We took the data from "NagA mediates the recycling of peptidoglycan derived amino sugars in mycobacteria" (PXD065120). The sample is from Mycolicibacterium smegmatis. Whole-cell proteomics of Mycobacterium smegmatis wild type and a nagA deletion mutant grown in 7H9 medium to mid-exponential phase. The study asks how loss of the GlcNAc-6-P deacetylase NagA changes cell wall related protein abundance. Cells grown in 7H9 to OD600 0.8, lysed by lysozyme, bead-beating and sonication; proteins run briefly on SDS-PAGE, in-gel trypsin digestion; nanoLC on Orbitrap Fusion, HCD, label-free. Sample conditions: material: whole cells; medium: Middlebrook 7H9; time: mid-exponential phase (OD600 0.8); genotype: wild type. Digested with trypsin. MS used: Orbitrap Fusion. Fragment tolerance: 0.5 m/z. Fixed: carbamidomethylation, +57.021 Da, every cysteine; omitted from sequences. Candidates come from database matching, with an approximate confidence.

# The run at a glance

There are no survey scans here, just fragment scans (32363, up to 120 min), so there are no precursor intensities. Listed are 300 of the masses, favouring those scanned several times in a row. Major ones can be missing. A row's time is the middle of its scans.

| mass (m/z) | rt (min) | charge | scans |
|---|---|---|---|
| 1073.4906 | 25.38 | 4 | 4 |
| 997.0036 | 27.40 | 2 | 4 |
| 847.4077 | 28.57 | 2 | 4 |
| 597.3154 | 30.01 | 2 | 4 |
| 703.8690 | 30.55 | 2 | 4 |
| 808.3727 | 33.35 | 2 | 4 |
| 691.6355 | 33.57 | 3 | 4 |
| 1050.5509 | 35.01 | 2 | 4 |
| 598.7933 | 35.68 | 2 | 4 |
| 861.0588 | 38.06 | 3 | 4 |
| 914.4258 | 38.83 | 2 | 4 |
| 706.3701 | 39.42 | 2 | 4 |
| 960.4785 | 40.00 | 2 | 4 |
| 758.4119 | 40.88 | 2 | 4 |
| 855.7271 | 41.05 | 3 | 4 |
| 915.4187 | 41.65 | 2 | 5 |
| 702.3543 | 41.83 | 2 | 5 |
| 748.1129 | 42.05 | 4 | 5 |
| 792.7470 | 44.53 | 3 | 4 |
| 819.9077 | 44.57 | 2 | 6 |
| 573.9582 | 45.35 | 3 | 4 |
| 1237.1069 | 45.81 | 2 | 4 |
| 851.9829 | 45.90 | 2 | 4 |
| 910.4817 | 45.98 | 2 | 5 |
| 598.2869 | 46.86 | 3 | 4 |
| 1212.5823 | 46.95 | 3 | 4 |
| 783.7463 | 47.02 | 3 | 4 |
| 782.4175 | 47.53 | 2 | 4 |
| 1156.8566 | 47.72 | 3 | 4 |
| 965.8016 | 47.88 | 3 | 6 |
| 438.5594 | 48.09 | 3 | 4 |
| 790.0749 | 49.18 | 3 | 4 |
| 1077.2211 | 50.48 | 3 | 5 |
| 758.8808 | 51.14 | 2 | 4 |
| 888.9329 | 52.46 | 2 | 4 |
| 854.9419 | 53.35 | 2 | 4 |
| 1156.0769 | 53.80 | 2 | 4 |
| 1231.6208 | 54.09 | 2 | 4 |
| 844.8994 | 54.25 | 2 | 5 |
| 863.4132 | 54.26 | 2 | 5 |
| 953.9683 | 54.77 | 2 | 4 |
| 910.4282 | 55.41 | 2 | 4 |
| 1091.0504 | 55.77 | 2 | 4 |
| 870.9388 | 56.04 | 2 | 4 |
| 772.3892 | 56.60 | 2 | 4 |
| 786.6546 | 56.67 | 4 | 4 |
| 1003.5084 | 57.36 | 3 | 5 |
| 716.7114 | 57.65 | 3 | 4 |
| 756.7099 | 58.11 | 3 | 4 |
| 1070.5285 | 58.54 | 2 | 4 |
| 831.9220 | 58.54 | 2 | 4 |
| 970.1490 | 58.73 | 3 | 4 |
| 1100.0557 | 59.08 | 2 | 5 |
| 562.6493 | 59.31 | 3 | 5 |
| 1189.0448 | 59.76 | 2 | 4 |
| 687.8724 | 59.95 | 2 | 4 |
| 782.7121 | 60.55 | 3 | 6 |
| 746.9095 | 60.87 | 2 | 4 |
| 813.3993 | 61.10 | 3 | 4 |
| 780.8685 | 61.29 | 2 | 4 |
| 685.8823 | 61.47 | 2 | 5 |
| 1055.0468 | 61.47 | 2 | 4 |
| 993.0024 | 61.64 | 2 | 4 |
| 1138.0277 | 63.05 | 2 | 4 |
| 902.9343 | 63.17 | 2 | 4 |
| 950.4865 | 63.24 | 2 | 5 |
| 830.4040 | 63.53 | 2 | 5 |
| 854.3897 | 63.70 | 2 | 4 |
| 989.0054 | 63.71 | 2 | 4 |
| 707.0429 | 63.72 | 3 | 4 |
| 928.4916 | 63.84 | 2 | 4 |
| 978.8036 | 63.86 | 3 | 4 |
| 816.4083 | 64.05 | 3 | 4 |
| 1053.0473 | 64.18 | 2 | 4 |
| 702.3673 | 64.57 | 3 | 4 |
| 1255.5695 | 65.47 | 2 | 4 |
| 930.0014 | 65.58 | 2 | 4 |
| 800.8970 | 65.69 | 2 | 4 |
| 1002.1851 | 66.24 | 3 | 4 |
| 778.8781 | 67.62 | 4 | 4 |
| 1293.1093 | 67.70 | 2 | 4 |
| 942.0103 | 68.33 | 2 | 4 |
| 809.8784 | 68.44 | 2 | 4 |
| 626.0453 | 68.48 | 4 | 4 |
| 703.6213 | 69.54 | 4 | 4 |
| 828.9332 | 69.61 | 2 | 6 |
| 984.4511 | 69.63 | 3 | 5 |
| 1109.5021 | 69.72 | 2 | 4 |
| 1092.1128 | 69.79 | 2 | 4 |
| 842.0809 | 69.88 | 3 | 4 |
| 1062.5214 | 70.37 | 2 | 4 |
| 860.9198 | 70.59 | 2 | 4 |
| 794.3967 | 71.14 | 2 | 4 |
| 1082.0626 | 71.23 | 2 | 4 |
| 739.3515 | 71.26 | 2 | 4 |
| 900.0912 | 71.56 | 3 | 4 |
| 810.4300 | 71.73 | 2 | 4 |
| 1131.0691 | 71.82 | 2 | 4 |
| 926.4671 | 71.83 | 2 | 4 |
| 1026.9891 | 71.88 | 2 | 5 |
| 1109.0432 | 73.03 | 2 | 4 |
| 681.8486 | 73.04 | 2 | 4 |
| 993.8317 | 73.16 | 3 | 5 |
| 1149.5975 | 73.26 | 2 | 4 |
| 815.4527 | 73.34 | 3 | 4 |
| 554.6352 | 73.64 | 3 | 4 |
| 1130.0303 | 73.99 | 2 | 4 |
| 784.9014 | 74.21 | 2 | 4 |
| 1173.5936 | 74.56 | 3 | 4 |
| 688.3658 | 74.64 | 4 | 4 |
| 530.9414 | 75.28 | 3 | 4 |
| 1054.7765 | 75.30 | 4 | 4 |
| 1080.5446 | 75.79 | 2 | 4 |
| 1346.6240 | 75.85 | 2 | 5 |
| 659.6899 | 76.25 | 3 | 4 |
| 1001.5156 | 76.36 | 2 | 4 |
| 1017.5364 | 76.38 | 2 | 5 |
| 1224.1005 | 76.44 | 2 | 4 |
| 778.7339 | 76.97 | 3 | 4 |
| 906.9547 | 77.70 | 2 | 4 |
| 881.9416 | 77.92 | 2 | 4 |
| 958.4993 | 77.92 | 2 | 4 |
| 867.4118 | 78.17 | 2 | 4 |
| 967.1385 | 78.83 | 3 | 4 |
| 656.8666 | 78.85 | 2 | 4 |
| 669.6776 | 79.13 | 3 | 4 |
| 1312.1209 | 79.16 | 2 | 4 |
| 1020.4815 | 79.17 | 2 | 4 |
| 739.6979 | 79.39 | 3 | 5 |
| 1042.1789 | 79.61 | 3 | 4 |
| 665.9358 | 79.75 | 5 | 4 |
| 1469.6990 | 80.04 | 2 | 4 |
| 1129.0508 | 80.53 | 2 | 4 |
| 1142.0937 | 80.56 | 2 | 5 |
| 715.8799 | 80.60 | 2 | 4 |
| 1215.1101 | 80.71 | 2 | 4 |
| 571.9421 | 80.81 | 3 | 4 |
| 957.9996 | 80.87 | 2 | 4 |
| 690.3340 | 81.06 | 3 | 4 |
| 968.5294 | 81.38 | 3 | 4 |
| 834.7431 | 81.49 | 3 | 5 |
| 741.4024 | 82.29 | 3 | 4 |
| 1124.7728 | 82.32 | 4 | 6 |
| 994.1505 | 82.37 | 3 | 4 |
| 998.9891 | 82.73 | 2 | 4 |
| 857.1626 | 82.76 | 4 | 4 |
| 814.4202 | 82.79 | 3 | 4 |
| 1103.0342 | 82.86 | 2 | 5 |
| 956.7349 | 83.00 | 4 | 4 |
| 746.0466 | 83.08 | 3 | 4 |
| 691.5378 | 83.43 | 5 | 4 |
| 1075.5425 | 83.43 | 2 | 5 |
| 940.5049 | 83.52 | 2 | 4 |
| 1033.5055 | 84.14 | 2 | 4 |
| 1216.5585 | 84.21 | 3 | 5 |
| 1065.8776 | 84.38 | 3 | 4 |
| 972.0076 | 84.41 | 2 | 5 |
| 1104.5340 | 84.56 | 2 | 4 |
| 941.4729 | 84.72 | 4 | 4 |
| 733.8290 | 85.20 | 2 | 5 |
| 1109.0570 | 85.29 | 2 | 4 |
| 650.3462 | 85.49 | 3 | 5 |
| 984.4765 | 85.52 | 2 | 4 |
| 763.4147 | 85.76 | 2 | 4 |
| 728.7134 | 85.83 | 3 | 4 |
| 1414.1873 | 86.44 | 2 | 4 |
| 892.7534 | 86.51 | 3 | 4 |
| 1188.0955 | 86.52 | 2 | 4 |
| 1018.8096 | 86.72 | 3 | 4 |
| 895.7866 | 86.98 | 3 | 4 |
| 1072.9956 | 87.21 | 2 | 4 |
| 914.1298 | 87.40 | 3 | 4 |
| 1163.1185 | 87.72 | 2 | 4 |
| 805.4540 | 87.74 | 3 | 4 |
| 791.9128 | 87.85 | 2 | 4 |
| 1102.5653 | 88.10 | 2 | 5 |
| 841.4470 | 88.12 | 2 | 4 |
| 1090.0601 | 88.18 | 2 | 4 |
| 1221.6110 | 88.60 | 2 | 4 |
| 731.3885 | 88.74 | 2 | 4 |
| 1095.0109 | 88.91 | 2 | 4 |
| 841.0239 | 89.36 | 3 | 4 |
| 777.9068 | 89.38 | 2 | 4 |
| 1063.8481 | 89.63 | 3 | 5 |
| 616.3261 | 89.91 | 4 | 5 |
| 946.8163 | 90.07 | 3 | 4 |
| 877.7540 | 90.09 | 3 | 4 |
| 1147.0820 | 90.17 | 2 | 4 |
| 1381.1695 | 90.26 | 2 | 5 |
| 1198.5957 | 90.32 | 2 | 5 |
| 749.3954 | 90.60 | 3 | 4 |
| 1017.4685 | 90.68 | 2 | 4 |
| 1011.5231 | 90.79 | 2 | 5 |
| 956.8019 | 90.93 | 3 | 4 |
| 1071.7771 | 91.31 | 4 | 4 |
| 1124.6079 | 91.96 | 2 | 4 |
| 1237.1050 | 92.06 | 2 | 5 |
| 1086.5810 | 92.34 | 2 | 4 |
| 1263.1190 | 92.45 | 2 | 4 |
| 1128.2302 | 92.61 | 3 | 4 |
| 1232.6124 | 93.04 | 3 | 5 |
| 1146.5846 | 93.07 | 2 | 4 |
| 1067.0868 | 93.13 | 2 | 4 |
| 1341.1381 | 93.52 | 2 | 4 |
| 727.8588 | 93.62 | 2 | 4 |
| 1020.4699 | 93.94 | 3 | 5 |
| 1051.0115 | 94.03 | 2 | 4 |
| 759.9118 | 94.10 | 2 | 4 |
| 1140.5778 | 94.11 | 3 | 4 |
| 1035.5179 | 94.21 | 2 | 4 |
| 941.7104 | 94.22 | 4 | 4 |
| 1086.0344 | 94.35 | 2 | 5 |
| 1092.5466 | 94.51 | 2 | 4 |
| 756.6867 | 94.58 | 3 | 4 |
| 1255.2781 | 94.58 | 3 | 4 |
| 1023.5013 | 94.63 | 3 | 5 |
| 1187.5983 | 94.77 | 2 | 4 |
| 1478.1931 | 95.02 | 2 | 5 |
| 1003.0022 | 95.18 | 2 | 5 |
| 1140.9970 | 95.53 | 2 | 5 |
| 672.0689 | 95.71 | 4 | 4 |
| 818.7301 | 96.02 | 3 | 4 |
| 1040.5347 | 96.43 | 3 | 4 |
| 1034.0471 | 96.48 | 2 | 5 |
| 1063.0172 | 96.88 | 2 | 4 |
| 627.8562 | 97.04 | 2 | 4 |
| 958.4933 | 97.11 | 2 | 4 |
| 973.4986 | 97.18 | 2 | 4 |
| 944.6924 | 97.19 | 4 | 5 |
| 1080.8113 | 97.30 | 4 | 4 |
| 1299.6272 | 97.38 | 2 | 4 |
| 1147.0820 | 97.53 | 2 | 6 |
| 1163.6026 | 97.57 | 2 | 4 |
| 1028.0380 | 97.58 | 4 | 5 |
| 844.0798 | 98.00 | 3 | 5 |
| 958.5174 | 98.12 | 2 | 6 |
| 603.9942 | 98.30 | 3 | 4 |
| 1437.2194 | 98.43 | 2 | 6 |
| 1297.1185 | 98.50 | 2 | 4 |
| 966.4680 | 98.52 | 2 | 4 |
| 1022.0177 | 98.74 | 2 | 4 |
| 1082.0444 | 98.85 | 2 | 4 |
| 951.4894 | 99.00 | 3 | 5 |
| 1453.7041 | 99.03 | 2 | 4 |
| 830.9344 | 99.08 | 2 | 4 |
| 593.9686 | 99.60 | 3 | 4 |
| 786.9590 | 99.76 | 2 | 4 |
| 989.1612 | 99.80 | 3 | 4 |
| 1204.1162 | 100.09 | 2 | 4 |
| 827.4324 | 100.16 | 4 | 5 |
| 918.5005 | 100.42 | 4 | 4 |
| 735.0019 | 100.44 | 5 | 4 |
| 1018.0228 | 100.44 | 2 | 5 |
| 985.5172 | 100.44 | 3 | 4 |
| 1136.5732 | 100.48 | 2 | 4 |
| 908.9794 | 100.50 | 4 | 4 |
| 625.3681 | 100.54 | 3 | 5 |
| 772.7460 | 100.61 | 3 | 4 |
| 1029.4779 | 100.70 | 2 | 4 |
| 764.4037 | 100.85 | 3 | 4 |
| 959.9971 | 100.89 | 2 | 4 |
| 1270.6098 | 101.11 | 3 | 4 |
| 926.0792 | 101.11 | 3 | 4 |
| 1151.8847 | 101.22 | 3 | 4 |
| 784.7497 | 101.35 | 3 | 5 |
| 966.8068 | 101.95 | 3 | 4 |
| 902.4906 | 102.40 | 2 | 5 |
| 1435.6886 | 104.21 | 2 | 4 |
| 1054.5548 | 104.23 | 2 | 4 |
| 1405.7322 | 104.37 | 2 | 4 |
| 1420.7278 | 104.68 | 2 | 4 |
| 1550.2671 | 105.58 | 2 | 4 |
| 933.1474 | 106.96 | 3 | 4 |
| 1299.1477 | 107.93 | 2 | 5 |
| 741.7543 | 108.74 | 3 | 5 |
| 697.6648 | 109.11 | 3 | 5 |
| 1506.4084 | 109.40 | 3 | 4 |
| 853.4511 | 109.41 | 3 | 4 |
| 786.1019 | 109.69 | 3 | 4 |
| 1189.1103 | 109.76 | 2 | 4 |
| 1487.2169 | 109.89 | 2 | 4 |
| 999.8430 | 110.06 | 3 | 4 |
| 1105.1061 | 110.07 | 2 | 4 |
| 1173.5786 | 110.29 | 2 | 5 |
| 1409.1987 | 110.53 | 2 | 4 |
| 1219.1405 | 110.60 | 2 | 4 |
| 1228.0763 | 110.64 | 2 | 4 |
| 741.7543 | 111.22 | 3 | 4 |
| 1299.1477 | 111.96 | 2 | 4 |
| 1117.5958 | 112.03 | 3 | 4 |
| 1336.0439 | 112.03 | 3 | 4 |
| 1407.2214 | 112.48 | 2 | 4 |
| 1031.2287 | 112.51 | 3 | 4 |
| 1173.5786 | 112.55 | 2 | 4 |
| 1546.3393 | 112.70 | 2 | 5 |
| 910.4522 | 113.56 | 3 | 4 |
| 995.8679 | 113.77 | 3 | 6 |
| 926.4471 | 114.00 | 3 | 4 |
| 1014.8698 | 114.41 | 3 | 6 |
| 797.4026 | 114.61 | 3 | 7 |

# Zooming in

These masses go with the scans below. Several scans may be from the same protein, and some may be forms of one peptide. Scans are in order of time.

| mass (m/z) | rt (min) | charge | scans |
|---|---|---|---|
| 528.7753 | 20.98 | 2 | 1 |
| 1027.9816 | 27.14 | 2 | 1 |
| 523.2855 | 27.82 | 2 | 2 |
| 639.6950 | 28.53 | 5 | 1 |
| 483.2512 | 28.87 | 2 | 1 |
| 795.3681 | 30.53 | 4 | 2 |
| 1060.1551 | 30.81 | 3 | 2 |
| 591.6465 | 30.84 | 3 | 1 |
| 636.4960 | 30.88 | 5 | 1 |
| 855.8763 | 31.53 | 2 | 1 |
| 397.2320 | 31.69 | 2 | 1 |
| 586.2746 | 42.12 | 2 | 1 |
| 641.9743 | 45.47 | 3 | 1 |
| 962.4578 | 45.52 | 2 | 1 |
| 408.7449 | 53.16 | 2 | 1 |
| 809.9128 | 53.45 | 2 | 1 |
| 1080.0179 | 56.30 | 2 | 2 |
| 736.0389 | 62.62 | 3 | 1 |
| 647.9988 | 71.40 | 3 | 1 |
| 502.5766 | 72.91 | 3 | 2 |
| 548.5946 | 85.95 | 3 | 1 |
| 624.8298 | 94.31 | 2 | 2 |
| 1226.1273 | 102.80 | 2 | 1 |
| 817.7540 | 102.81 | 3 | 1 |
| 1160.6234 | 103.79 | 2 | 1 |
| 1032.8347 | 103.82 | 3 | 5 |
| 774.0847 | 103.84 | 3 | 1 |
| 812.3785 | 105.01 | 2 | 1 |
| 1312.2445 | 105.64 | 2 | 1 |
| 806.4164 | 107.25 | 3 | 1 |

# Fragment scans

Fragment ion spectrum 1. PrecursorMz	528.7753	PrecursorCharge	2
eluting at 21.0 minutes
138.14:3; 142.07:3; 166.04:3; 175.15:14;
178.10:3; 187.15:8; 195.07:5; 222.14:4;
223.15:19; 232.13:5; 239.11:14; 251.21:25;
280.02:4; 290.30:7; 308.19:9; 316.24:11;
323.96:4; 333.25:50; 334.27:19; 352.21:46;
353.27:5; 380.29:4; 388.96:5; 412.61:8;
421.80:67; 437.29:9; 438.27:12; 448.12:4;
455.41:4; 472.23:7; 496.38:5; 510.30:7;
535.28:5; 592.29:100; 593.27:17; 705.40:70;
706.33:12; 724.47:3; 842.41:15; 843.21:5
Ions assigned: y1 +R at 175.15, y2 +G at 232.13, y3 +T at 333.25, y4 +D at 448.12, y5 +S at 535.28, y6 +G at 592.29, y7 +L at 705.40, y8 +H at 842.41, y8^2 at 421.80, y9^2 +T at 472.23, b3 +LTH at 352.21, b7 at 724.47, y3-NH3 at 316.24, a2 at 187.15, a4 at 437.29, y6+i at 593.27, y8+i at 843.21
Best hit: LTHLGSDTGR
Match confidence: very strong
Protein: Aspartyl/glutamyl-tRNA(Asn/Gln) amidotransferase subunit B (gatB, A0QUX1)

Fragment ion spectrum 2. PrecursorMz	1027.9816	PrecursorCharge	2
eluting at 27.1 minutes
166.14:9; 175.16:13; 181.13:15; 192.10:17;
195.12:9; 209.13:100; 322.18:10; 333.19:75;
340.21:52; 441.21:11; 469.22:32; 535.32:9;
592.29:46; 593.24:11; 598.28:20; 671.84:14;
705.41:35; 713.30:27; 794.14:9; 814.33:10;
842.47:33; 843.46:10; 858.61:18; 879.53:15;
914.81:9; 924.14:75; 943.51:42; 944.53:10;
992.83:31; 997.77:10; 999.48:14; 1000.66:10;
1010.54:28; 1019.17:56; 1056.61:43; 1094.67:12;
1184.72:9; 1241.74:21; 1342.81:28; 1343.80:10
Relative to scan 1, this peptide measures about 998.41 Da heavier. The peaks in common include scan 1's y1, y3, y5, y6, y7 and y8.
Ions assigned: y1 +R at 175.16, y3 +TG at 333.19, y5 +SD at 535.32, y6 +G at 592.29, y7 +L at 705.41, y8 +H at 842.47, y9 +T at 943.51, y10 +L at 1056.61, y11 +K at 1184.72, y12 +G at 1241.74, y13 +T at 1342.81, y13^2 at 671.84, y15^2 +ED at 794.14, y16^2 +E at 858.61, y17^2 +M at 924.14, y18^2 +H at 992.83, b2 +AH at 209.13, b3 +M at 340.21, b4 +E at 469.22, b5 +E at 598.28, b6 +D at 713.30, b7 +T at 814.33, b9 +GK at 999.48, b2-NH3 at 192.10, b3-H2O at 322.18, a2 at 181.13, a4 at 441.21, parent-H2O^2 at 1019.17, y6+i at 593.24, y8+i at 843.46, y9+i at 944.53, b9+i at 1000.66, y13+i at 1343.80
Best hit: AHMEEDTGKLTHLGSDTGR
Match confidence: very strong
Protein: Aspartyl/glutamyl-tRNA(Asn/Gln) amidotransferase subunit B (gatB, A0QUX1)

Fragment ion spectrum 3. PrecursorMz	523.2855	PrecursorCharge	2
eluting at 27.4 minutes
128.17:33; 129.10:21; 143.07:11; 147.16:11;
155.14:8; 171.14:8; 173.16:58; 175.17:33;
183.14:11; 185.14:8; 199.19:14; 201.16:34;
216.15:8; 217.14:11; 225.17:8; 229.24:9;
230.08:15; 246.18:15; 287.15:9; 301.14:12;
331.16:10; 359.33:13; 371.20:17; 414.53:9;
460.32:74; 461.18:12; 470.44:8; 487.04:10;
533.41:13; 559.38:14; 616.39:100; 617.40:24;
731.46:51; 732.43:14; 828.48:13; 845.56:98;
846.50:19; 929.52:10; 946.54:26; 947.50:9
Ions assigned: y1 +R at 175.17, y2 +A at 246.18, y3 +I at 359.33, y4 +T at 460.32, y5 +V at 559.38, y6 +G at 616.39, y7 +D at 731.46, y8 +N at 845.56, y9 +T at 946.54, b2 +VT at 201.16, y2-NH3 at 229.24, y8-NH3 at 828.48, y9-NH3 at 929.52, b2-H2O at 183.14, a2 at 173.16, a3 at 287.15, y4+i at 461.18, y6+i at 617.40, y7+i at 732.43, y8+i at 846.50, y9+i at 947.50
Best hit: VTNDGVTIAR
Match confidence: very strong
Protein: Chaperonin GroEL 1 (groEL1, A0QSS4)

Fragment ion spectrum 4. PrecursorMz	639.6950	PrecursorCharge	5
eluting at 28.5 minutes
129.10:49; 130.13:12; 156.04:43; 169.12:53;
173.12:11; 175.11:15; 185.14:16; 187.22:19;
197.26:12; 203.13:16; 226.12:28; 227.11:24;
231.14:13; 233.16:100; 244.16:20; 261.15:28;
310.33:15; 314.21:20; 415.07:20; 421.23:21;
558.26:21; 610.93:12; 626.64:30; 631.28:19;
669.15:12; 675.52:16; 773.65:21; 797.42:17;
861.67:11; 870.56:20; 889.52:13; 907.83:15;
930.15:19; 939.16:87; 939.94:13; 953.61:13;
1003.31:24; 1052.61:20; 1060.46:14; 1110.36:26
Ions assigned: y1 +H at 156.04, y2 +A at 227.11, y4 +GH at 421.23, y5 +H at 558.26, y8 +GHH at 889.52, y11^2 +HGH at 610.93, y12^2 +E at 675.52, y14^2 +ED at 797.42, y17^2 +PAD at 939.16, y17^3 at 626.64, y18^2 +K at 1003.31, y18^3 at 669.15, y19^2 +D at 1060.46, y20^2 +V at 1110.36, y21^3 +V at 773.65, b2 +M(ox)I at 261.15, a2 at 233.16
Best hit: M(ox)ILTTETAVVDKPADEDEHGHGHHHGHAH
Match confidence: very strong
Protein: Chaperonin GroEL 1 (groEL1, A0QSS4)

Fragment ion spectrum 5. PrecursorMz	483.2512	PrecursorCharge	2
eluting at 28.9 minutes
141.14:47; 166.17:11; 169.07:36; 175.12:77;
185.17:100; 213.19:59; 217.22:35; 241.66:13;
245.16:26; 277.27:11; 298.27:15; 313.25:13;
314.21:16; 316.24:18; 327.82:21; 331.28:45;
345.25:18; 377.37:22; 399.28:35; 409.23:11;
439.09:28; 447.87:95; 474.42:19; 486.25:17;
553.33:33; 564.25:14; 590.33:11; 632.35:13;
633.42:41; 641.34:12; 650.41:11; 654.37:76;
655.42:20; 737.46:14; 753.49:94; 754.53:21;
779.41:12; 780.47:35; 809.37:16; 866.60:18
Ions assigned: y1 +R at 175.12, y2 +R at 331.28, y5 +FGD at 650.41, y6^2 +F at 399.28, y7^2 +P at 447.87, b2 +AP at 169.07, b3 +F at 316.24, y2-H2O at 313.25, y2-NH3 at 314.21, y4-NH3 at 486.25, y5-H2O at 632.35, y6-H2O at 779.41, b3-H2O at 298.27, a2 at 141.14, parent-H2O^2 at 474.42
Best hit: APFFGDRR
Match confidence: very strong
Protein: Chaperonin GroEL 1 (groEL1, A0QSS4)

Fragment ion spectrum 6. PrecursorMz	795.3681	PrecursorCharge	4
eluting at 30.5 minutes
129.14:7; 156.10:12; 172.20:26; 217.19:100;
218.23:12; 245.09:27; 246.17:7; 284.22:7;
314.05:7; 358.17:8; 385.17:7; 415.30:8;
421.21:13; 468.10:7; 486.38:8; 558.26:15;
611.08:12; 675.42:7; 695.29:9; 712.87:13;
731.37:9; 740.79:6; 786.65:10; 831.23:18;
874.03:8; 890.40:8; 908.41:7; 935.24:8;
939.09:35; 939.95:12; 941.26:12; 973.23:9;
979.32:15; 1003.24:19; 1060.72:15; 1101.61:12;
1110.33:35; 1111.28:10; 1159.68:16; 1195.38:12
Against scan 4, this peptide measures about 16.00 Da lighter. The peaks in common include scan 4's y4, y5, y11^2, y12^2, y17^2, y18^2, y19^2 and y20^2. Moved by the same mass: that scan's b2 to 245.09.
Ions assigned: y1 +H at 156.10, y4 +GHA at 421.21, y5 +H at 558.26, y6 +H at 695.29, y11^2 at 611.08, y12^2 +E at 675.42, y16^2 at 890.40, y17^2 +P at 939.09, y18^2 +K at 1003.24, y19^2 +D at 1060.72, y20^2 +V at 1110.33, y21^2 +V at 1159.68, y22^2 +A at 1195.38, y24^3 +ET at 874.03, y26^3 +TT at 941.26, b2 +MI at 245.09, b3 +L at 358.17, a2 at 217.19
Best hit: MILTTETAVVDKPADEDEHGHGHHHGHAH
Match confidence: very strong
Protein: Chaperonin GroEL 1 (groEL1, A0QSS4)

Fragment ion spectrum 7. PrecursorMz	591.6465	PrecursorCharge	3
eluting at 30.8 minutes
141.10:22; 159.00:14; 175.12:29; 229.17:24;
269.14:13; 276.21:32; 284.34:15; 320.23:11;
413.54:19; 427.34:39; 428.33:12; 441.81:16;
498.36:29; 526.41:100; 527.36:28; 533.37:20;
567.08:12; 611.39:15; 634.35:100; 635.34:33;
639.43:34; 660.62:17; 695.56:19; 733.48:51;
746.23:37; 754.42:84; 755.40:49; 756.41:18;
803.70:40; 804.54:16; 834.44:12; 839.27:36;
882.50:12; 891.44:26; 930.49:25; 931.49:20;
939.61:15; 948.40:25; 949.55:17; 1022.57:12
Ions assigned: y1 +R at 175.12, y2 +T at 276.21, y4 +QE at 533.37, y5 +T at 634.35, y6 +V at 733.48, y7 +T at 834.44, y8 +G at 891.44, y9 +G at 948.40, b4 at 427.34, b5 +V at 526.41, b6 +L at 639.43, b6^2 at 320.23, b7 +D at 754.42, b8^2 +A at 413.54, b9 +G at 882.50, b9^2 at 441.81, b10 +G at 939.61, b11-H2O at 1022.57, a5 at 498.36, a6 at 611.39, b4+i at 428.33, b5+i at 527.36, y5+i at 635.34, b7+i at 755.40, y9+i at 949.55
Best hit: RQAAVLDAGGTVTQETR
Match confidence: very strong
Protein: Aspartyl/glutamyl-tRNA(Asn/Gln) amidotransferase subunit B (gatB, A0QUX1)

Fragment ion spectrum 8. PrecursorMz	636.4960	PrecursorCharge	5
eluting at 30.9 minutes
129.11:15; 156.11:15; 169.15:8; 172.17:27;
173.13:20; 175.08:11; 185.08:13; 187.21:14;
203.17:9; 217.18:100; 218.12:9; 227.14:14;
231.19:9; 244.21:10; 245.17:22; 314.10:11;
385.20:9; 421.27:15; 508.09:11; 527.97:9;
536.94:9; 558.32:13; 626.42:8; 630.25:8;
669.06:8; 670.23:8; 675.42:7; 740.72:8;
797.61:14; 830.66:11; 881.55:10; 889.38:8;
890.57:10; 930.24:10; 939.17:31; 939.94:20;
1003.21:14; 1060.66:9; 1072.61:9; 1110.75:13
Same neutral mass as scan 6, in a different charge state and at about the same time. The peaks in common include that scan's b2, y1, y4, y5, y12^2, y16^2, y18^2 and y19^2.
Ions assigned: y1 +H at 156.11, y2 +A at 227.14, y4 +GH at 421.27, y5 +H at 558.32, y8 +GHH at 889.38, y12^2 at 675.42, y14^2 +ED at 797.61, y16^2 +AD at 890.57, y17^3 +P at 626.42, y18^2 +K at 1003.21, y18^3 at 669.06, y19^2 +D at 1060.66, y20^3 +V at 740.72, b2 +MI at 245.17, y16-H2O^2 at 881.55, a2 at 217.18, y17^2 or b26^3 at 939.17
Best hit: MILTTETAVVDKPADEDEHGHGHHHGHAH
Match confidence: very strong
Protein: Chaperonin GroEL 1 (groEL1, A0QSS4)

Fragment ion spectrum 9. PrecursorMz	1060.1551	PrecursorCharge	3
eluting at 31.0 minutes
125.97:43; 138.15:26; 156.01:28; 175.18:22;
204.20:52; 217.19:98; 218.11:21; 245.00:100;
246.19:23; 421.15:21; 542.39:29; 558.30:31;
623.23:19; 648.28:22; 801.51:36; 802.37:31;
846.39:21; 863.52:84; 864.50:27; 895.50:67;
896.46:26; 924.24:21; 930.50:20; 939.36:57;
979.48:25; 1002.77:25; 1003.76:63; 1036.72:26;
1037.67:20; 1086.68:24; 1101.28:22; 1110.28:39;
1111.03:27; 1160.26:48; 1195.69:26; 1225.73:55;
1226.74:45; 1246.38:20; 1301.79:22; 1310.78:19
The same neutral mass as scan 8, in a different charge state and at about the same time. Recurring here: that scan's b2, y1, y4 and y5.
Ions assigned: y1 +H at 156.01, y4 +GHA at 421.15, y5 +H at 558.30, y20^2 at 1110.28, b2 +MI at 245.00, y1-H2O at 138.15, a2 at 217.19, y10^2 or b5-H2O at 542.39, y17^2 or b26^3 at 939.36
Best hit: MILTTETAVVDKPADEDEHGHGHHHGHAH
Match confidence: strong
Protein: Chaperonin GroEL 1 (groEL1, A0QSS4)

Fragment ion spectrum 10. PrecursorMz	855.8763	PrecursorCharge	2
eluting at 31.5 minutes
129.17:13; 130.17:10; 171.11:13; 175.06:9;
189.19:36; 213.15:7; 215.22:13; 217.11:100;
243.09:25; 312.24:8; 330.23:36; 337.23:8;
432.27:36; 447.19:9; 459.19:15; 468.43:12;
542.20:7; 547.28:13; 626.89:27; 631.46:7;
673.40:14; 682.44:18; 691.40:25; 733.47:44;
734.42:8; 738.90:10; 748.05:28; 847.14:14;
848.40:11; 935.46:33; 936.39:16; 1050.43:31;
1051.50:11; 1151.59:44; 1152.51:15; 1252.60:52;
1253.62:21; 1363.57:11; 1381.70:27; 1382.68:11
Ions assigned: y3 +REK at 432.27, y4 +D at 547.28, y5 +W at 733.47, y6 +D at 848.40, y7 +S at 935.46, y7^2 at 468.43, y8 +D at 1050.43, y9 +T at 1151.59, y10 +T at 1252.60, y10^2 at 626.89, y11 +E at 1381.70, y11^2 at 691.40, y12^2 +I at 748.05, b2 +SE at 217.11, b3 +I at 330.23, b4 +E at 459.19, y1-H2O at 129.17, y11-H2O at 1363.57, y11-H2O^2 at 682.44, y12-H2O^2 at 738.90, b3-H2O at 312.24, b5-H2O at 542.20, a2 at 189.19, parent-H2O^2 at 847.14, y5+i at 734.42, y7+i at 936.39, y8+i at 1051.50, y9+i at 1152.51, y10+i at 1253.62, y11+i at 1382.68
Best hit: SEIETTDSDWDREK
Match confidence: very strong
Protein: Chaperonin GroEL 1 (groEL1, A0QSS4)

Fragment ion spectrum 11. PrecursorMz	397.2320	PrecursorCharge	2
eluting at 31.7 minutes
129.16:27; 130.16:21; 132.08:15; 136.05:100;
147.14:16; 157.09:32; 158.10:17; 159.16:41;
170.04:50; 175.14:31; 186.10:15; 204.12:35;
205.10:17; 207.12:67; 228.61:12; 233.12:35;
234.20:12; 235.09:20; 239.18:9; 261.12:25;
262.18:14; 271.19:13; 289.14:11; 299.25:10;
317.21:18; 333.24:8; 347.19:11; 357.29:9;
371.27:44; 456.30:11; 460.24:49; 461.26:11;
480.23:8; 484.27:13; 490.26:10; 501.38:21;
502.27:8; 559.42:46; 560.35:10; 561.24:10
Ions assigned: y1 +R at 175.14, y4 +TAL at 460.24, y5 +V at 559.42, b2 +AY at 235.09, y1-H2O at 157.09, a2 at 207.12, y2-NH3 or y5-H2O^2 at 271.19, Imm-Y at 136.05, y4+i at 461.26, y5+i at 560.35
Best hit: AYVTALR
Match confidence: strong
Protein: Aspartyl/glutamyl-tRNA(Asn/Gln) amidotransferase subunit B (gatB, A0QUX1)

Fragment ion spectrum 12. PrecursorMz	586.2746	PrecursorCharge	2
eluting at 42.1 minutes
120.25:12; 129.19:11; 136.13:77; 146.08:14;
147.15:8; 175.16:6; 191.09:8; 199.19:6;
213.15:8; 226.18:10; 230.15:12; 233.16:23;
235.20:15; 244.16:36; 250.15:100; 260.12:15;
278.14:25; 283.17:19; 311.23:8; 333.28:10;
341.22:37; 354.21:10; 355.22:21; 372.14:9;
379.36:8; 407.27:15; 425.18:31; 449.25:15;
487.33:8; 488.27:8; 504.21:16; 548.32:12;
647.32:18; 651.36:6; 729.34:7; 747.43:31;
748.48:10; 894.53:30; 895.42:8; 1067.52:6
Ions assigned: y1 +K at 147.15, y2 +P at 244.16, y3 +Q at 372.14, y4 +D at 487.33, y6 +YP at 747.43, y7 +F at 894.53, b2 +NY at 278.14, b3 +F at 425.18, y1-H2O at 129.19, y2-H2O at 226.18, y3-H2O at 354.21, y3-NH3 at 355.22, y4-H2O^2 at 235.20, y6-H2O at 729.34, b2-H2O at 260.12, b3-H2O at 407.27, a2 at 250.15, Imm-F at 120.25, Imm-Y at 136.13, y6+i at 748.48, y7+i at 895.42
Best hit: NYFYPDQPK
Match confidence: very strong
Protein: Aspartyl/glutamyl-tRNA(Asn/Gln) amidotransferase subunit B (gatB, A0QUX1)

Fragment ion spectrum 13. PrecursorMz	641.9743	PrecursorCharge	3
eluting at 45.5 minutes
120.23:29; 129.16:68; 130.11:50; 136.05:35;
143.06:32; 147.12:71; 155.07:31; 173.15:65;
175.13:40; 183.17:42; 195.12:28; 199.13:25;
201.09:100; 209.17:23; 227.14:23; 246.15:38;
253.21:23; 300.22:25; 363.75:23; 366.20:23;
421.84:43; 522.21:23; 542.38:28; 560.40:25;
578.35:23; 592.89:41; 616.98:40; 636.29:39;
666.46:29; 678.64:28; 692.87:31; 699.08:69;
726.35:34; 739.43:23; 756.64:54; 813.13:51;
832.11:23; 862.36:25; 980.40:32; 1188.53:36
Ions assigned: y1 +K at 147.12, y2 +V at 246.15, y4 +EF at 522.21, y8 at 980.40, y10 +AH at 1188.53, y12^2 +HA at 699.08, y13^2 +D at 756.64, y14^2 +L at 813.13, y14^3 at 542.38, y15^2 +V at 862.36, b2 +EA at 201.09, b3 +V at 300.22, b15^3 at 560.40, y1-H2O at 129.16, b13-H2O^2 at 692.87, a2 at 173.15, parent-H2O^3 at 636.29, Imm-F at 120.23
Best hit: EAVLDHAAHEEAEEFVK
Match confidence: very strong
Protein: Hemerythrin HHE cation binding region (MSMEG_2415, A0QV17)

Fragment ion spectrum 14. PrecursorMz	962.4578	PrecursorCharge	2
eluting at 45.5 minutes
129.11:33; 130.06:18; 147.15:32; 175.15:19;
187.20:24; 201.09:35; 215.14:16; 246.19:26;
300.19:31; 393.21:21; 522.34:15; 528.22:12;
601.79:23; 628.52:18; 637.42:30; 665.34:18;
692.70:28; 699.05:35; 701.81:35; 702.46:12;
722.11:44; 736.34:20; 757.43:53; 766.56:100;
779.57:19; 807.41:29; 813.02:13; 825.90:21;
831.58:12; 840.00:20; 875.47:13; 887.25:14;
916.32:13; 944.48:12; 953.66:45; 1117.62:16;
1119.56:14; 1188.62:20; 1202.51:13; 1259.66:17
The same neutral mass as scan 13, in a different charge state and at about the same time. The peaks in common include that scan's b2, b3, y1, y2, y4, y10, y12^2 and y14^2.
Ions assigned: y1 +K at 147.15, y2 +V at 246.19, y3 +F at 393.21, y4 +E at 522.34, y9 at 1117.62, y10 +A at 1188.62, y11 +A at 1259.66, y12^2 +H at 699.05, y14^2 +LD at 813.02, b2 +EA at 201.09, b3 +V at 300.19, b5 +LD at 528.22, b6 +H at 665.34, b7 +A at 736.34, b8 +A at 807.41, b9 +H at 944.48, b11 +EE at 1202.51, b11^2 at 601.79, b13^2 +AE at 701.81, b14^2 +E at 766.56, b15^2 +F at 840.00, y1-H2O at 129.11, a6 or b12^2 at 637.42, parent-H2O^2 at 953.66
Best hit: EAVLDHAAHEEAEEFVK
Match confidence: very strong
Protein: Hemerythrin HHE cation binding region (MSMEG_2415, A0QV17)

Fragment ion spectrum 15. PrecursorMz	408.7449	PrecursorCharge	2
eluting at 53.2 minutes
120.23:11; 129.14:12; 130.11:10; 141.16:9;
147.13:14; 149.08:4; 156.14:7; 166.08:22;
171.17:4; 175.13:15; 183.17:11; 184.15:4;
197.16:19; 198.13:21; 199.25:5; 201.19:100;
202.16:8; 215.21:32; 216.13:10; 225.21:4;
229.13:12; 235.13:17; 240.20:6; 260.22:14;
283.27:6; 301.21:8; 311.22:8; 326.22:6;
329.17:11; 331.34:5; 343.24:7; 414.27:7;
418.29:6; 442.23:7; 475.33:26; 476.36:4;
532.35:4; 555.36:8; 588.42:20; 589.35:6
Ions assigned: y1 +K at 147.13, y2 +L at 260.22, y3 +A at 331.34, y4 +S at 418.29, y5 +G at 475.33, y6 +I at 588.42, b2 +DL at 229.13, y1-H2O at 129.14, a2 at 201.19, y5+i at 476.36, y6+i at 589.35
Best hit: DLIGSALK
Match confidence: very strong
Protein: Hemerythrin HHE cation binding region (MSMEG_2415, A0QV17)

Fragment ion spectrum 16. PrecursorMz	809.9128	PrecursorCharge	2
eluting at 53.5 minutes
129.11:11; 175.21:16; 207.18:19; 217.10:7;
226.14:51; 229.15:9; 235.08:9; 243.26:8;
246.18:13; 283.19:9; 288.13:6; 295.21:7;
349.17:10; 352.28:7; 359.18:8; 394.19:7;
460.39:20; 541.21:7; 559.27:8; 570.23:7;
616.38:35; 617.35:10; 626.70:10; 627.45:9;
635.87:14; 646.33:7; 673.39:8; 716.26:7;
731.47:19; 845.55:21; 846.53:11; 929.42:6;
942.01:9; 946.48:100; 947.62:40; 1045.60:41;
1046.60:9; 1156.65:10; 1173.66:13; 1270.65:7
Against scan 3, the neutral mass is about 573.25 Da heavier. The peaks in common include scan 3's y2, y3, y4, y5, y6, y7, y8 and y9.
Ions assigned: y1 +R at 175.21, y2 +A at 246.18, y3 +I at 359.18, y4 +T at 460.39, y5 +V at 559.27, y6 +G at 616.38, y7 +D at 731.47, y8 +N at 845.55, y9 +T at 946.48, y10 +V at 1045.60, y11 +Q at 1173.66, y12 +P at 1270.65, y12^2 at 635.87, b2 +SF at 235.08, b4 +GG at 349.17, b7 +PQV at 673.39, y2-NH3 at 229.15, y9-NH3 at 929.42, y11-NH3 at 1156.65, b2-H2O at 217.10, a2 at 207.18, y6+i at 617.35, y8+i at 846.53, y9+i at 947.62, y10+i at 1046.60
Best hit: SFGGPQVTNDGVTIAR
Match confidence: very strong
Protein: Chaperonin GroEL 1 (groEL1, A0QSS4)

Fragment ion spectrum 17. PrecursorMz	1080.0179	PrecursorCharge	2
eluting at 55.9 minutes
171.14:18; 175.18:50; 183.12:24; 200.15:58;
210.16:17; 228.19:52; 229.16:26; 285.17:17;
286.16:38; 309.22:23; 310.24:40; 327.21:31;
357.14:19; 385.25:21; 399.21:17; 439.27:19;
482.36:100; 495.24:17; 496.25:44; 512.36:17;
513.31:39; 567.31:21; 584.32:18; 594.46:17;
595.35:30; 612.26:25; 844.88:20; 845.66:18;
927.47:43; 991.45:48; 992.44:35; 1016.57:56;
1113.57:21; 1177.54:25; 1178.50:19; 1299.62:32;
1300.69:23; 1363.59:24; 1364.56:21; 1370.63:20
Ions assigned: y1 +R at 175.18, y8 at 991.45, y10 +GE at 1177.54, y12 +GE at 1363.59, b2 +QV at 228.19, b3 +V at 327.21, b5 +EG at 513.31, b6 +V at 612.26, b2-H2O at 210.16, b3-H2O at 309.22, b3-NH3 at 310.24, b4-NH3 at 439.27, b5-H2O at 495.24, b5-NH3 at 496.25, b6-H2O at 594.46, b6-NH3 at 595.35, a2 at 200.15, a6 at 584.32, y8+i at 992.44, y10+i at 1178.50, y12+i at 1364.56
Best hit: QVVEGVLAGEGEPEQVM(ox)TDR
Match confidence: strong
Protein: Aspartyl/glutamyl-tRNA(Asn/Gln) amidotransferase subunit B (gatB, A0QUX1)

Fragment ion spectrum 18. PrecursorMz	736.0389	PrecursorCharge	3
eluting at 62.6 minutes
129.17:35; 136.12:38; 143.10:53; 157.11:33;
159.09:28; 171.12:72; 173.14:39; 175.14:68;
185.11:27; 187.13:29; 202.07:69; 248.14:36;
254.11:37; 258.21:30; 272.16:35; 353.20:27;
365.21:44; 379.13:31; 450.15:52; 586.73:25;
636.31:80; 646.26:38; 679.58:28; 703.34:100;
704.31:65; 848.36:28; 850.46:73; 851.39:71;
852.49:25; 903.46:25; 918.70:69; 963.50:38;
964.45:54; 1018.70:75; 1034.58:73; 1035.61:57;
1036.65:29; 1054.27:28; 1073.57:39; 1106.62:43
Ions assigned: y2 +TK at 248.14, y3 +M at 379.13, y4 +A at 450.15, y6 +GE at 636.31, y8 +LV at 848.36, y10 +GE at 1034.58, y17^2 at 918.70, y19^2 +TV at 1018.70, y20^2 +A at 1054.27, y20^3 at 703.34, b2 +VA at 171.12, b3 +T at 272.16, b10 at 1073.57, b11^2 +V at 586.73, y1-H2O at 129.17, b3-H2O at 254.11, b4-H2O at 353.20, a2 at 143.10, y19^3 or b13^2 at 679.58, y10+i at 1035.61
Best hit: VATVSSRDEQVGELVGEAMTK
Match confidence: very strong
Protein: Chaperonin GroEL 1 (groEL1, A0QSS4)

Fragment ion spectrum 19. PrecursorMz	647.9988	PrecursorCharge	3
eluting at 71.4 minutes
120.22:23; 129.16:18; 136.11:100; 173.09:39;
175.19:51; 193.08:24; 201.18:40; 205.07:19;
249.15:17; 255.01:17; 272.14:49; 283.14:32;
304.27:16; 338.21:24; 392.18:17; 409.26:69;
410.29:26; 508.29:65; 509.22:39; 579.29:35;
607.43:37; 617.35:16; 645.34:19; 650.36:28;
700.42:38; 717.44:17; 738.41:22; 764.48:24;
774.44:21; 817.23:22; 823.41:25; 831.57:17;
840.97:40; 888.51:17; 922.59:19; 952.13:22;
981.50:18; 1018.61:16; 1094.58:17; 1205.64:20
Ions assigned: y1 +R at 175.19, y2 +P at 272.14, y5 +VVH at 607.43, y5^2 at 304.27, y6 +M at 738.41, b3 +(pyro)-QLL at 338.21, b6 +AVH at 645.34, b7 +E at 774.44, a6 at 617.35, y3^2 or b4^2 at 205.07, b4-NH3 or y3-NH3 at 392.18, y3 or b4 at 409.26, y4 or b5 at 508.29
Best hit: (pyro)-QLLAVHETAEEMVVHPR
Match confidence: very strong
Protein: Hemerythrin HHE cation binding region (MSMEG_2415, A0QV17)

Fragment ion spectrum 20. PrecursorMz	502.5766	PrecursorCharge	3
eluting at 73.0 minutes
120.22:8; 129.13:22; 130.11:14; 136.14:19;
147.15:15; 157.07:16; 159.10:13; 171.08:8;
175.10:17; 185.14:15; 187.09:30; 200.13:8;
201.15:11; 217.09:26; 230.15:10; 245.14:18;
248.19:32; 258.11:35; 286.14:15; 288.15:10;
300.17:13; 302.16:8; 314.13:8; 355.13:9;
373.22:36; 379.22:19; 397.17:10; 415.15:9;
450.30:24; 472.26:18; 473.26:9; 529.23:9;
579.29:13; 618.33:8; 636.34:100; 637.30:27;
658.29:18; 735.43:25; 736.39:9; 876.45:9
Compared with scan 18, the neutral mass is about 700.39 Da lighter. Recurring here: scan 18's y2, y3, y4 and y6. Shifted by that mass: that scan's b10 to 373.22 (b3 here).
Ions assigned: y1 +K at 147.15, y2 +T at 248.19, y3 +M at 379.22, y4 +A at 450.30, y5 +E at 579.29, y6 +G at 636.34, y7 +V at 735.43, b2 +DE at 245.14, b3 +Q at 373.22, b3^2 at 187.09, b4 +V at 472.26, b5 +G at 529.23, b6 +E at 658.29, y1-H2O at 129.13, y2-H2O at 230.15, y6-H2O at 618.33, b3-H2O at 355.13, a2 at 217.09, y6+i at 637.30, y7+i at 736.39
Best hit: DEQVGELVGEAMTK
Match confidence: very strong
Protein: Chaperonin GroEL 1 (groEL1, A0QSS4)

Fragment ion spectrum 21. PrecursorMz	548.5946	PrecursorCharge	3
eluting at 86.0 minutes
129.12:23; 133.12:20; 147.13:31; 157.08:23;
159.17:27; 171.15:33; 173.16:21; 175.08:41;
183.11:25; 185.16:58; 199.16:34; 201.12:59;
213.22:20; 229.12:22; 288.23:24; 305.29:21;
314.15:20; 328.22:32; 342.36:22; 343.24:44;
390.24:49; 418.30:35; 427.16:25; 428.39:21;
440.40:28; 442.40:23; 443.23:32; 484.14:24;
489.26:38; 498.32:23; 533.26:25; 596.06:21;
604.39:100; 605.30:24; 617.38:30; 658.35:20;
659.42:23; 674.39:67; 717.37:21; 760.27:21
Ions assigned: y1 +K at 147.13, y3 +TG at 305.29, b2 +VE at 229.12, b3 +I at 342.36, b7^2 at 418.30, b8^2 +M at 484.14, y1-H2O at 129.12, y3-NH3 at 288.23, a2 at 201.12, a3 or b5^2 at 314.15
Best hit: VEIERAHMEEDTGK
Match confidence: moderate
Protein: Aspartyl/glutamyl-tRNA(Asn/Gln) amidotransferase subunit B (gatB, A0QUX1), if the peptide is right

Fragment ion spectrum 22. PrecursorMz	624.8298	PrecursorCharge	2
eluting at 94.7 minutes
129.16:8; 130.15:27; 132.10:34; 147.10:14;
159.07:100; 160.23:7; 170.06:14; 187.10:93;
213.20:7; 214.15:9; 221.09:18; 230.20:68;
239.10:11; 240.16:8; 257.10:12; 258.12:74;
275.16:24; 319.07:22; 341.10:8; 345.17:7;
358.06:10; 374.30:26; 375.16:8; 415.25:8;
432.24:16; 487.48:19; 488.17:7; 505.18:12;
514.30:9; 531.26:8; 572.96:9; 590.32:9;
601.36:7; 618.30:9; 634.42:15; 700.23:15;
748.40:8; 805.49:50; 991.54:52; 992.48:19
Ions assigned: y1 +K at 147.10, y2 +Q at 275.16, y3 +V at 374.30, y4 +L at 487.48, y5 +F at 634.42, y6 +N at 748.40, y7 +G at 805.49, y8 +W at 991.54, b2 +AW at 258.12, y1-H2O at 129.16, y1-NH3 at 130.15, y2-H2O at 257.10, a2 at 230.20, Imm-W at 159.07, y3+i at 375.16, y8+i at 992.48
Best hit: AWWGNFLVQK
Match confidence: very strong
Protein: Aspartyl/glutamyl-tRNA(Asn/Gln) amidotransferase subunit B (gatB, A0QUX1)

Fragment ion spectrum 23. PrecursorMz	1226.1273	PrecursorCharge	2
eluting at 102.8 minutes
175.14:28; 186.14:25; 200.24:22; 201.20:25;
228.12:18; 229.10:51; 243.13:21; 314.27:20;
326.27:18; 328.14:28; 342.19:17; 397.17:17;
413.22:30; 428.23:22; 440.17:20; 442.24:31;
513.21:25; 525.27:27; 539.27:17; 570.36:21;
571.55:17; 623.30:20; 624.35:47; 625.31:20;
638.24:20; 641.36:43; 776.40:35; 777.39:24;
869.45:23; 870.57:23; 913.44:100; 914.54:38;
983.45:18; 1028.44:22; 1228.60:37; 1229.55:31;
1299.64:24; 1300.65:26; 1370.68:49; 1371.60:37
Ions assigned: y1 +R at 175.14, y8 at 776.40, y9 +H at 913.44, y10 +D at 1028.44, y12 +TV at 1228.60, y13 +A at 1299.64, y14 +A at 1370.68, b2 +DL at 229.10, b3 +V at 328.14, b4 +N at 442.24, b5 +A at 513.21, b6 +G at 570.36, b7 +A at 641.36, b9 +VE at 869.45, y2-H2O at 228.12, y4-H2O at 428.23, b7-H2O at 623.30, b7-NH3 at 624.35, a2 at 201.20, b7-NH3+i at 625.31, y9+i at 914.54, y12+i at 1229.55, y14+i at 1371.60
Best hit: DLVNAGAVELVAATVDHGVSSEAAR
Match confidence: very strong
Protein: Aspartyl/glutamyl-tRNA(Asn/Gln) amidotransferase subunit B (gatB, A0QUX1)

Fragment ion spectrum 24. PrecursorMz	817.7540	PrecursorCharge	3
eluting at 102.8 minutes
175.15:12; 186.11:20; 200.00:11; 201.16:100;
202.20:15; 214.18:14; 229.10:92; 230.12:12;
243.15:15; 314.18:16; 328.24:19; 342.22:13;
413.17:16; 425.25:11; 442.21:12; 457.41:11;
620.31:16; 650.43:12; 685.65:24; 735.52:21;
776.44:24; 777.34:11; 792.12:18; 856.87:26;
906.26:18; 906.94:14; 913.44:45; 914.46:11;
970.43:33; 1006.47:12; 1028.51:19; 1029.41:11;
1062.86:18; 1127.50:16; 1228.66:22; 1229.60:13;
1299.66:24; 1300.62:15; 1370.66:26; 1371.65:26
The same neutral mass as scan 23, at another charge and at about the same time. Recurring here: that scan's b4, y1, y8, y9, y10, y12, y13 and y14.
Ions assigned: y1 +R at 175.15, y6 at 620.31, y8 +GV at 776.44, y9 +H at 913.44, y9^2 at 457.41, y10 +D at 1028.51, y11 +V at 1127.50, y12 +T at 1228.66, y13 +A at 1299.66, y13^2 at 650.43, y14 +A at 1370.66, y15^2 +V at 735.52, y16^2 +L at 792.12, y17^2 +E at 856.87, y18^2 +V at 906.26, y20^2 +GA at 970.43, y22^2 +NA at 1062.86, b2 +DL at 229.10, b3 +V at 328.24, b4 +N at 442.21, b4-NH3 at 425.25, a2 at 201.16, y8+i at 777.34, y9+i at 914.46, y10+i at 1029.41, y12+i at 1229.60, y13+i at 1300.62, y14+i at 1371.65
Best hit: DLVNAGAVELVAATVDHGVSSEAAR
Match confidence: very strong
Protein: Aspartyl/glutamyl-tRNA(Asn/Gln) amidotransferase subunit B (gatB, A0QUX1)

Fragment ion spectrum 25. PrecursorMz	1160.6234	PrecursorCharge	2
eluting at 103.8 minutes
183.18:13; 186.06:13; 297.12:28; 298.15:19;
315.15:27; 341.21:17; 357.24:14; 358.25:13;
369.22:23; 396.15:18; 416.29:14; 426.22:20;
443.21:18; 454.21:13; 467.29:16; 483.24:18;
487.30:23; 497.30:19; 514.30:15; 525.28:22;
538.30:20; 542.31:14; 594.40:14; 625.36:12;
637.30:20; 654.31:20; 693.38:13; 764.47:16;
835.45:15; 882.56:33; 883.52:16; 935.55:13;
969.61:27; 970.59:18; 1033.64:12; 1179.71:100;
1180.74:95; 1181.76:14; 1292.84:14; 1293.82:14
Ions assigned: y4 at 416.29, y5 +A at 487.30, y9 at 882.56, y10 +S at 969.61, y12 +PI at 1179.71, y13 +L at 1292.84, b2 +AN at 186.06, b3 +E at 315.15, b5 +AG at 443.21, b6 +V at 542.31, b3-H2O at 297.12, b4-NH3 at 369.22, b5-NH3 at 426.22, b6-NH3 at 525.28, b7-NH3 at 654.31, a6 at 514.30, y9+i at 883.52, y10+i at 970.59
Best hit: ANEAGVELDELPISPAQVAAVVK
Match confidence: strong
Protein: Aspartyl/glutamyl-tRNA(Asn/Gln) amidotransferase subunit B (gatB, A0QUX1)

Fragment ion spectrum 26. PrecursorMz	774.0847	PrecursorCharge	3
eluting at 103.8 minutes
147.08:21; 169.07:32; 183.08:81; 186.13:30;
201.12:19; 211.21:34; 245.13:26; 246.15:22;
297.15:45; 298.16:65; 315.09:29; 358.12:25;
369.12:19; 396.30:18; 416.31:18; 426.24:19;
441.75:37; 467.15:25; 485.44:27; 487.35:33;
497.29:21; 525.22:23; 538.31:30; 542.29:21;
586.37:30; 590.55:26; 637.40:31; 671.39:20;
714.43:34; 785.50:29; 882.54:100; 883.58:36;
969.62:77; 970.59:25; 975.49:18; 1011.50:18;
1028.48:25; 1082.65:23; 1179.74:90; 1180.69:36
Same neutral mass as scan 25, at another charge and at about the same time. The peaks in common include that scan's b2, b3, b6, y4, y5, y9, y10 and y12.
Ions assigned: y1 +K at 147.08, y2 +V at 246.15, y4 +AV at 416.31, y5 +A at 487.35, y6 +V at 586.37, y7 +Q at 714.43, y8 +A at 785.50, y9 +P at 882.54, y9^2 at 441.75, y10 +S at 969.62, y10^2 at 485.44, y11 +I at 1082.65, y12 +P at 1179.74, y12^2 at 590.55, b2 +AN at 186.13, b3 +E at 315.09, b6 +AGV at 542.29, b7 +E at 671.39, b10 +LDE at 1028.48, b2-NH3 at 169.07, b3-H2O at 297.15, b3-NH3 at 298.16, b4-NH3 at 369.12, b5-NH3 at 426.24, b6-NH3 at 525.22, b10-NH3 at 1011.50, a4 or y7^2 at 358.12, y9+i at 883.58, y10+i at 970.59, y12+i at 1180.69
Best hit: ANEAGVELDELPISPAQVAAVVK
Match confidence: very strong
Protein: Aspartyl/glutamyl-tRNA(Asn/Gln) amidotransferase subunit B (gatB, A0QUX1)

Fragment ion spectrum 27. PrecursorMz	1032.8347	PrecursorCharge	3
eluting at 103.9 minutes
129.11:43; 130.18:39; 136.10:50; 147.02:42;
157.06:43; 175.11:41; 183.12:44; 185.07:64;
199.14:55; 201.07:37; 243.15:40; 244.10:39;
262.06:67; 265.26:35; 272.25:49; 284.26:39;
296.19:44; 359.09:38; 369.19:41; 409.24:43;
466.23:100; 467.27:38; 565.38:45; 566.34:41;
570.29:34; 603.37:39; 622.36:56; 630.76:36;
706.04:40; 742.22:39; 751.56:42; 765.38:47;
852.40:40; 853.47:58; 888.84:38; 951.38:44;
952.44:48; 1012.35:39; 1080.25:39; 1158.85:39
Ions assigned: y1 +K at 147.02, y2 +D at 262.06, y6 at 622.36, y7 +E at 751.56, y8 +T at 852.40, y9 +V at 951.38, b2 +VG at 157.06, b8 at 765.38, b18^2 at 952.44, a2 or y1-H2O at 129.11, y3 or b4 at 409.24, y4 or b5 at 466.23, y5 or b6 at 565.38, Imm-Y at 136.10
Best hit: VGHDGVVTVEESSTLETYLEVTEGVGFDK
Match confidence: strong
Protein: Chaperonin GroEL 1 (groEL1, A0QSS4)

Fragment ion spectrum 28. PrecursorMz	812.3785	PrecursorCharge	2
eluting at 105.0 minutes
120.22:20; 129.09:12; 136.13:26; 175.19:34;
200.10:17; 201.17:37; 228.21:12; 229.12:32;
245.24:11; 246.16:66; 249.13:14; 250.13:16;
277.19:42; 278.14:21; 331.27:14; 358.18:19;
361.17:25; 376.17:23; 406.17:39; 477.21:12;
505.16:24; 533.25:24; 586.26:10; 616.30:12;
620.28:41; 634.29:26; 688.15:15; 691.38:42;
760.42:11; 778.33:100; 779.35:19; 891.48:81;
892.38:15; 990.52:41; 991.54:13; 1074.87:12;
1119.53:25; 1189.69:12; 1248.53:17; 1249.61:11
Ions assigned: y1 +R at 175.19, y2 +A at 246.16, y3 +D at 361.17, y5 +GD at 533.25, y6 +S at 620.28, y7 +A at 691.38, y8 +S at 778.33, y9 +L at 891.48, y10 +V at 990.52, y11 +E at 1119.53, y12 +E at 1248.53, b2 +DL at 229.12, b3 +F at 376.17, b4 +E at 505.16, b5 +E at 634.29, y2-H2O at 228.21, y8-H2O at 760.42, b3-H2O at 358.18, b5-H2O at 616.30, a2 at 201.17, a4 at 477.21, Imm-F at 120.22, y8+i at 779.35, y9+i at 892.38, y10+i at 991.54, y12+i at 1249.61
Best hit: DLFEEVLSASGDDAR
Match confidence: very strong
Protein: Hemerythrin HHE cation binding region (MSMEG_2415, A0QV17)

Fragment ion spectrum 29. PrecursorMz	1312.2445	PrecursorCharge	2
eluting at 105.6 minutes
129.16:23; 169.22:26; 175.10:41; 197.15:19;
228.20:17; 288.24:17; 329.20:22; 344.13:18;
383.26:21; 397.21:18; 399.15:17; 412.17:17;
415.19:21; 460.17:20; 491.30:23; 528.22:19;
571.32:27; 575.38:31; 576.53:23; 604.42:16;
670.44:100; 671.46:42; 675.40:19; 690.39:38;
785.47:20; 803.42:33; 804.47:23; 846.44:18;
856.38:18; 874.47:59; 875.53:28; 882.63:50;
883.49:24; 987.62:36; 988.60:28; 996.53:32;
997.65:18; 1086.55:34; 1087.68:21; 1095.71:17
Ions assigned: y1 +R at 175.10, y2 +L at 288.24, y5 +GLL at 571.32, y6 +V at 670.44, y8 +PD at 882.63, y9 +N at 996.53, y10 +V at 1095.71, b4 at 460.17, b5 +D at 575.38, b6 +D at 690.39, b7 +L at 803.42, b8 +A at 874.47, b9 +I at 987.62, b10 +V at 1086.55, y3-H2O at 383.26, b3-H2O at 329.20, b8-H2O at 856.38, a8 at 846.44, y7 or b7-H2O at 785.47, y6+i at 671.46, b8+i at 875.53, y8+i at 883.49, b9+i at 988.60, y9+i at 997.65, b10+i at 1087.68
Best hit: KAFLDDLAIVTGGQVVNPDVGLLLR
Match confidence: very strong
Protein: Chaperonin GroEL 1 (groEL1, A0QSS4)

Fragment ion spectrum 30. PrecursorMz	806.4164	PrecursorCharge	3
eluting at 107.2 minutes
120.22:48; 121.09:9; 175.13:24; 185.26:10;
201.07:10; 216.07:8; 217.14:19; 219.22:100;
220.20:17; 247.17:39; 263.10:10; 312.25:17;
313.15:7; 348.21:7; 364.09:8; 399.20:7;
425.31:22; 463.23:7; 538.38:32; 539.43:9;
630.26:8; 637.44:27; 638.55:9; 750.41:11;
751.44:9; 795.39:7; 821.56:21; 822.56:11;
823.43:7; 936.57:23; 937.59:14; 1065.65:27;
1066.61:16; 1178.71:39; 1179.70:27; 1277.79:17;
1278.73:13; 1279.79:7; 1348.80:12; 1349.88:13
Ions assigned: y1 +R at 175.13, y2 +H at 312.25, y3 +L at 425.31, y4 +L at 538.38, y5 +V at 637.44, y6 +L at 750.41, y7 +A at 821.56, y8 +D at 936.57, y9 +E at 1065.65, y10 +L at 1178.71, y11 +V at 1277.79, y12 +A at 1348.80, b2 +FV at 247.17, b3 +T at 348.21, b4 +D at 463.23, y11-H2O^2 at 630.26, a2 at 219.22, Imm-F at 120.22, y4+i at 539.43, y5+i at 638.55, y7+i at 822.56, y8+i at 937.59, y9+i at 1066.61, y10+i at 1179.70, y11+i at 1278.73
Best hit: FVTDFDSQEAVLEDALVLLHR
Match confidence: very strong
Protein: Chaperonin GroEL 1 (groEL1, A0QSS4)

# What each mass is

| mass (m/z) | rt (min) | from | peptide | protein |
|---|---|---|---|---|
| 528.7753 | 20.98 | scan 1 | LTHLGSDTGR | gatB |
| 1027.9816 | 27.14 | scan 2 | AHMEEDTGKLTHLGSDTGR | gatB |
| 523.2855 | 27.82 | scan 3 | VTNDGVTIAR | groEL1 |
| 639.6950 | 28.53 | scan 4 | M(ox)ILTTETAVVDKPADEDEHGHGHHHGHAH | groEL1 |
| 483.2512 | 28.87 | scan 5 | APFFGDRR | groEL1 |
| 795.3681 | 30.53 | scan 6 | MILTTETAVVDKPADEDEHGHGHHHGHAH | groEL1 |
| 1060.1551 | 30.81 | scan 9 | MILTTETAVVDKPADEDEHGHGHHHGHAH | groEL1 |
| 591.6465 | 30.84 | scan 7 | RQAAVLDAGGTVTQETR | gatB |
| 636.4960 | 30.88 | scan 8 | MILTTETAVVDKPADEDEHGHGHHHGHAH | groEL1 |
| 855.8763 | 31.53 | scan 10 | SEIETTDSDWDREK | groEL1 |
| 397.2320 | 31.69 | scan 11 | AYVTALR | gatB |
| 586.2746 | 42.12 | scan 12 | NYFYPDQPK | gatB |
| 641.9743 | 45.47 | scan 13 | EAVLDHAAHEEAEEFVK | Hemerythrin HHE cation binding region (A0QV17) |
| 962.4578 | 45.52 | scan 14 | EAVLDHAAHEEAEEFVK | Hemerythrin HHE cation binding region (A0QV17) |
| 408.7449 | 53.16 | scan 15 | DLIGSALK | Hemerythrin HHE cation binding region (A0QV17) |
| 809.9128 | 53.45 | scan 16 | SFGGPQVTNDGVTIAR | groEL1 |
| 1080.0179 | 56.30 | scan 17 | QVVEGVLAGEGEPEQVM(ox)TDR | gatB |
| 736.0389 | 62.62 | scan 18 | VATVSSRDEQVGELVGEAMTK | groEL1 |
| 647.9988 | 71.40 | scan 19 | (pyro)-QLLAVHETAEEMVVHPR | Hemerythrin HHE cation binding region (A0QV17) |
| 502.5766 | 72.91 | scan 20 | DEQVGELVGEAMTK | groEL1 |
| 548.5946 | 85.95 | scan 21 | VEIERAHMEEDTGK (uncertain) | gatB, if the peptide is right |
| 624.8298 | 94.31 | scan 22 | AWWGNFLVQK | gatB |
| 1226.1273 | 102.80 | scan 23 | DLVNAGAVELVAATVDHGVSSEAAR | gatB |
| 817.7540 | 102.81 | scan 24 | DLVNAGAVELVAATVDHGVSSEAAR | gatB |
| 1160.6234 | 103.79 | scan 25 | ANEAGVELDELPISPAQVAAVVK | gatB |
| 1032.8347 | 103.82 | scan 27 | VGHDGVVTVEESSTLETYLEVTEGVGFDK | groEL1 |
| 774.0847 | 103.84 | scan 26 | ANEAGVELDELPISPAQVAAVVK | gatB |
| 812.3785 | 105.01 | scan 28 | DLFEEVLSASGDDAR | Hemerythrin HHE cation binding region (A0QV17) |
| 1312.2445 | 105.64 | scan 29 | KAFLDDLAIVTGGQVVNPDVGLLLR | groEL1 |
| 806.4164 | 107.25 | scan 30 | FVTDFDSQEAVLEDALVLLHR | groEL1 |

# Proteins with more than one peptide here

- Scans 1, 2, 7, 11, 12, 17, 22, 23, 24, 25 and 26: 9 peptides of Aspartyl/glutamyl-tRNA(Asn/Gln) amidotransferase subunit B (gatB, A0QUX1). These scans cover residues 96-104, 138-156, 195-201, 260-276, 345-402 and 416-435 of its 503 residues. Scan 21 may belong here too.
- Scans 3, 4, 5, 6, 8, 9, 10, 16, 18, 20, 27, 29 and 30: 10 peptides of Chaperonin GroEL 1 (groEL1, A0QSS4). These scans cover residues 42-57, 146-195, 202-222, 276-308, 349-362 and 512-540 of its 540 residues.
- Scans 13, 14, 15, 19 and 28: 4 peptides of Hemerythrin HHE cation binding region (MSMEG_2415, A0QV17). These scans cover residues 29-43, 52-68, 116-132 and 185-192 of its 192 residues.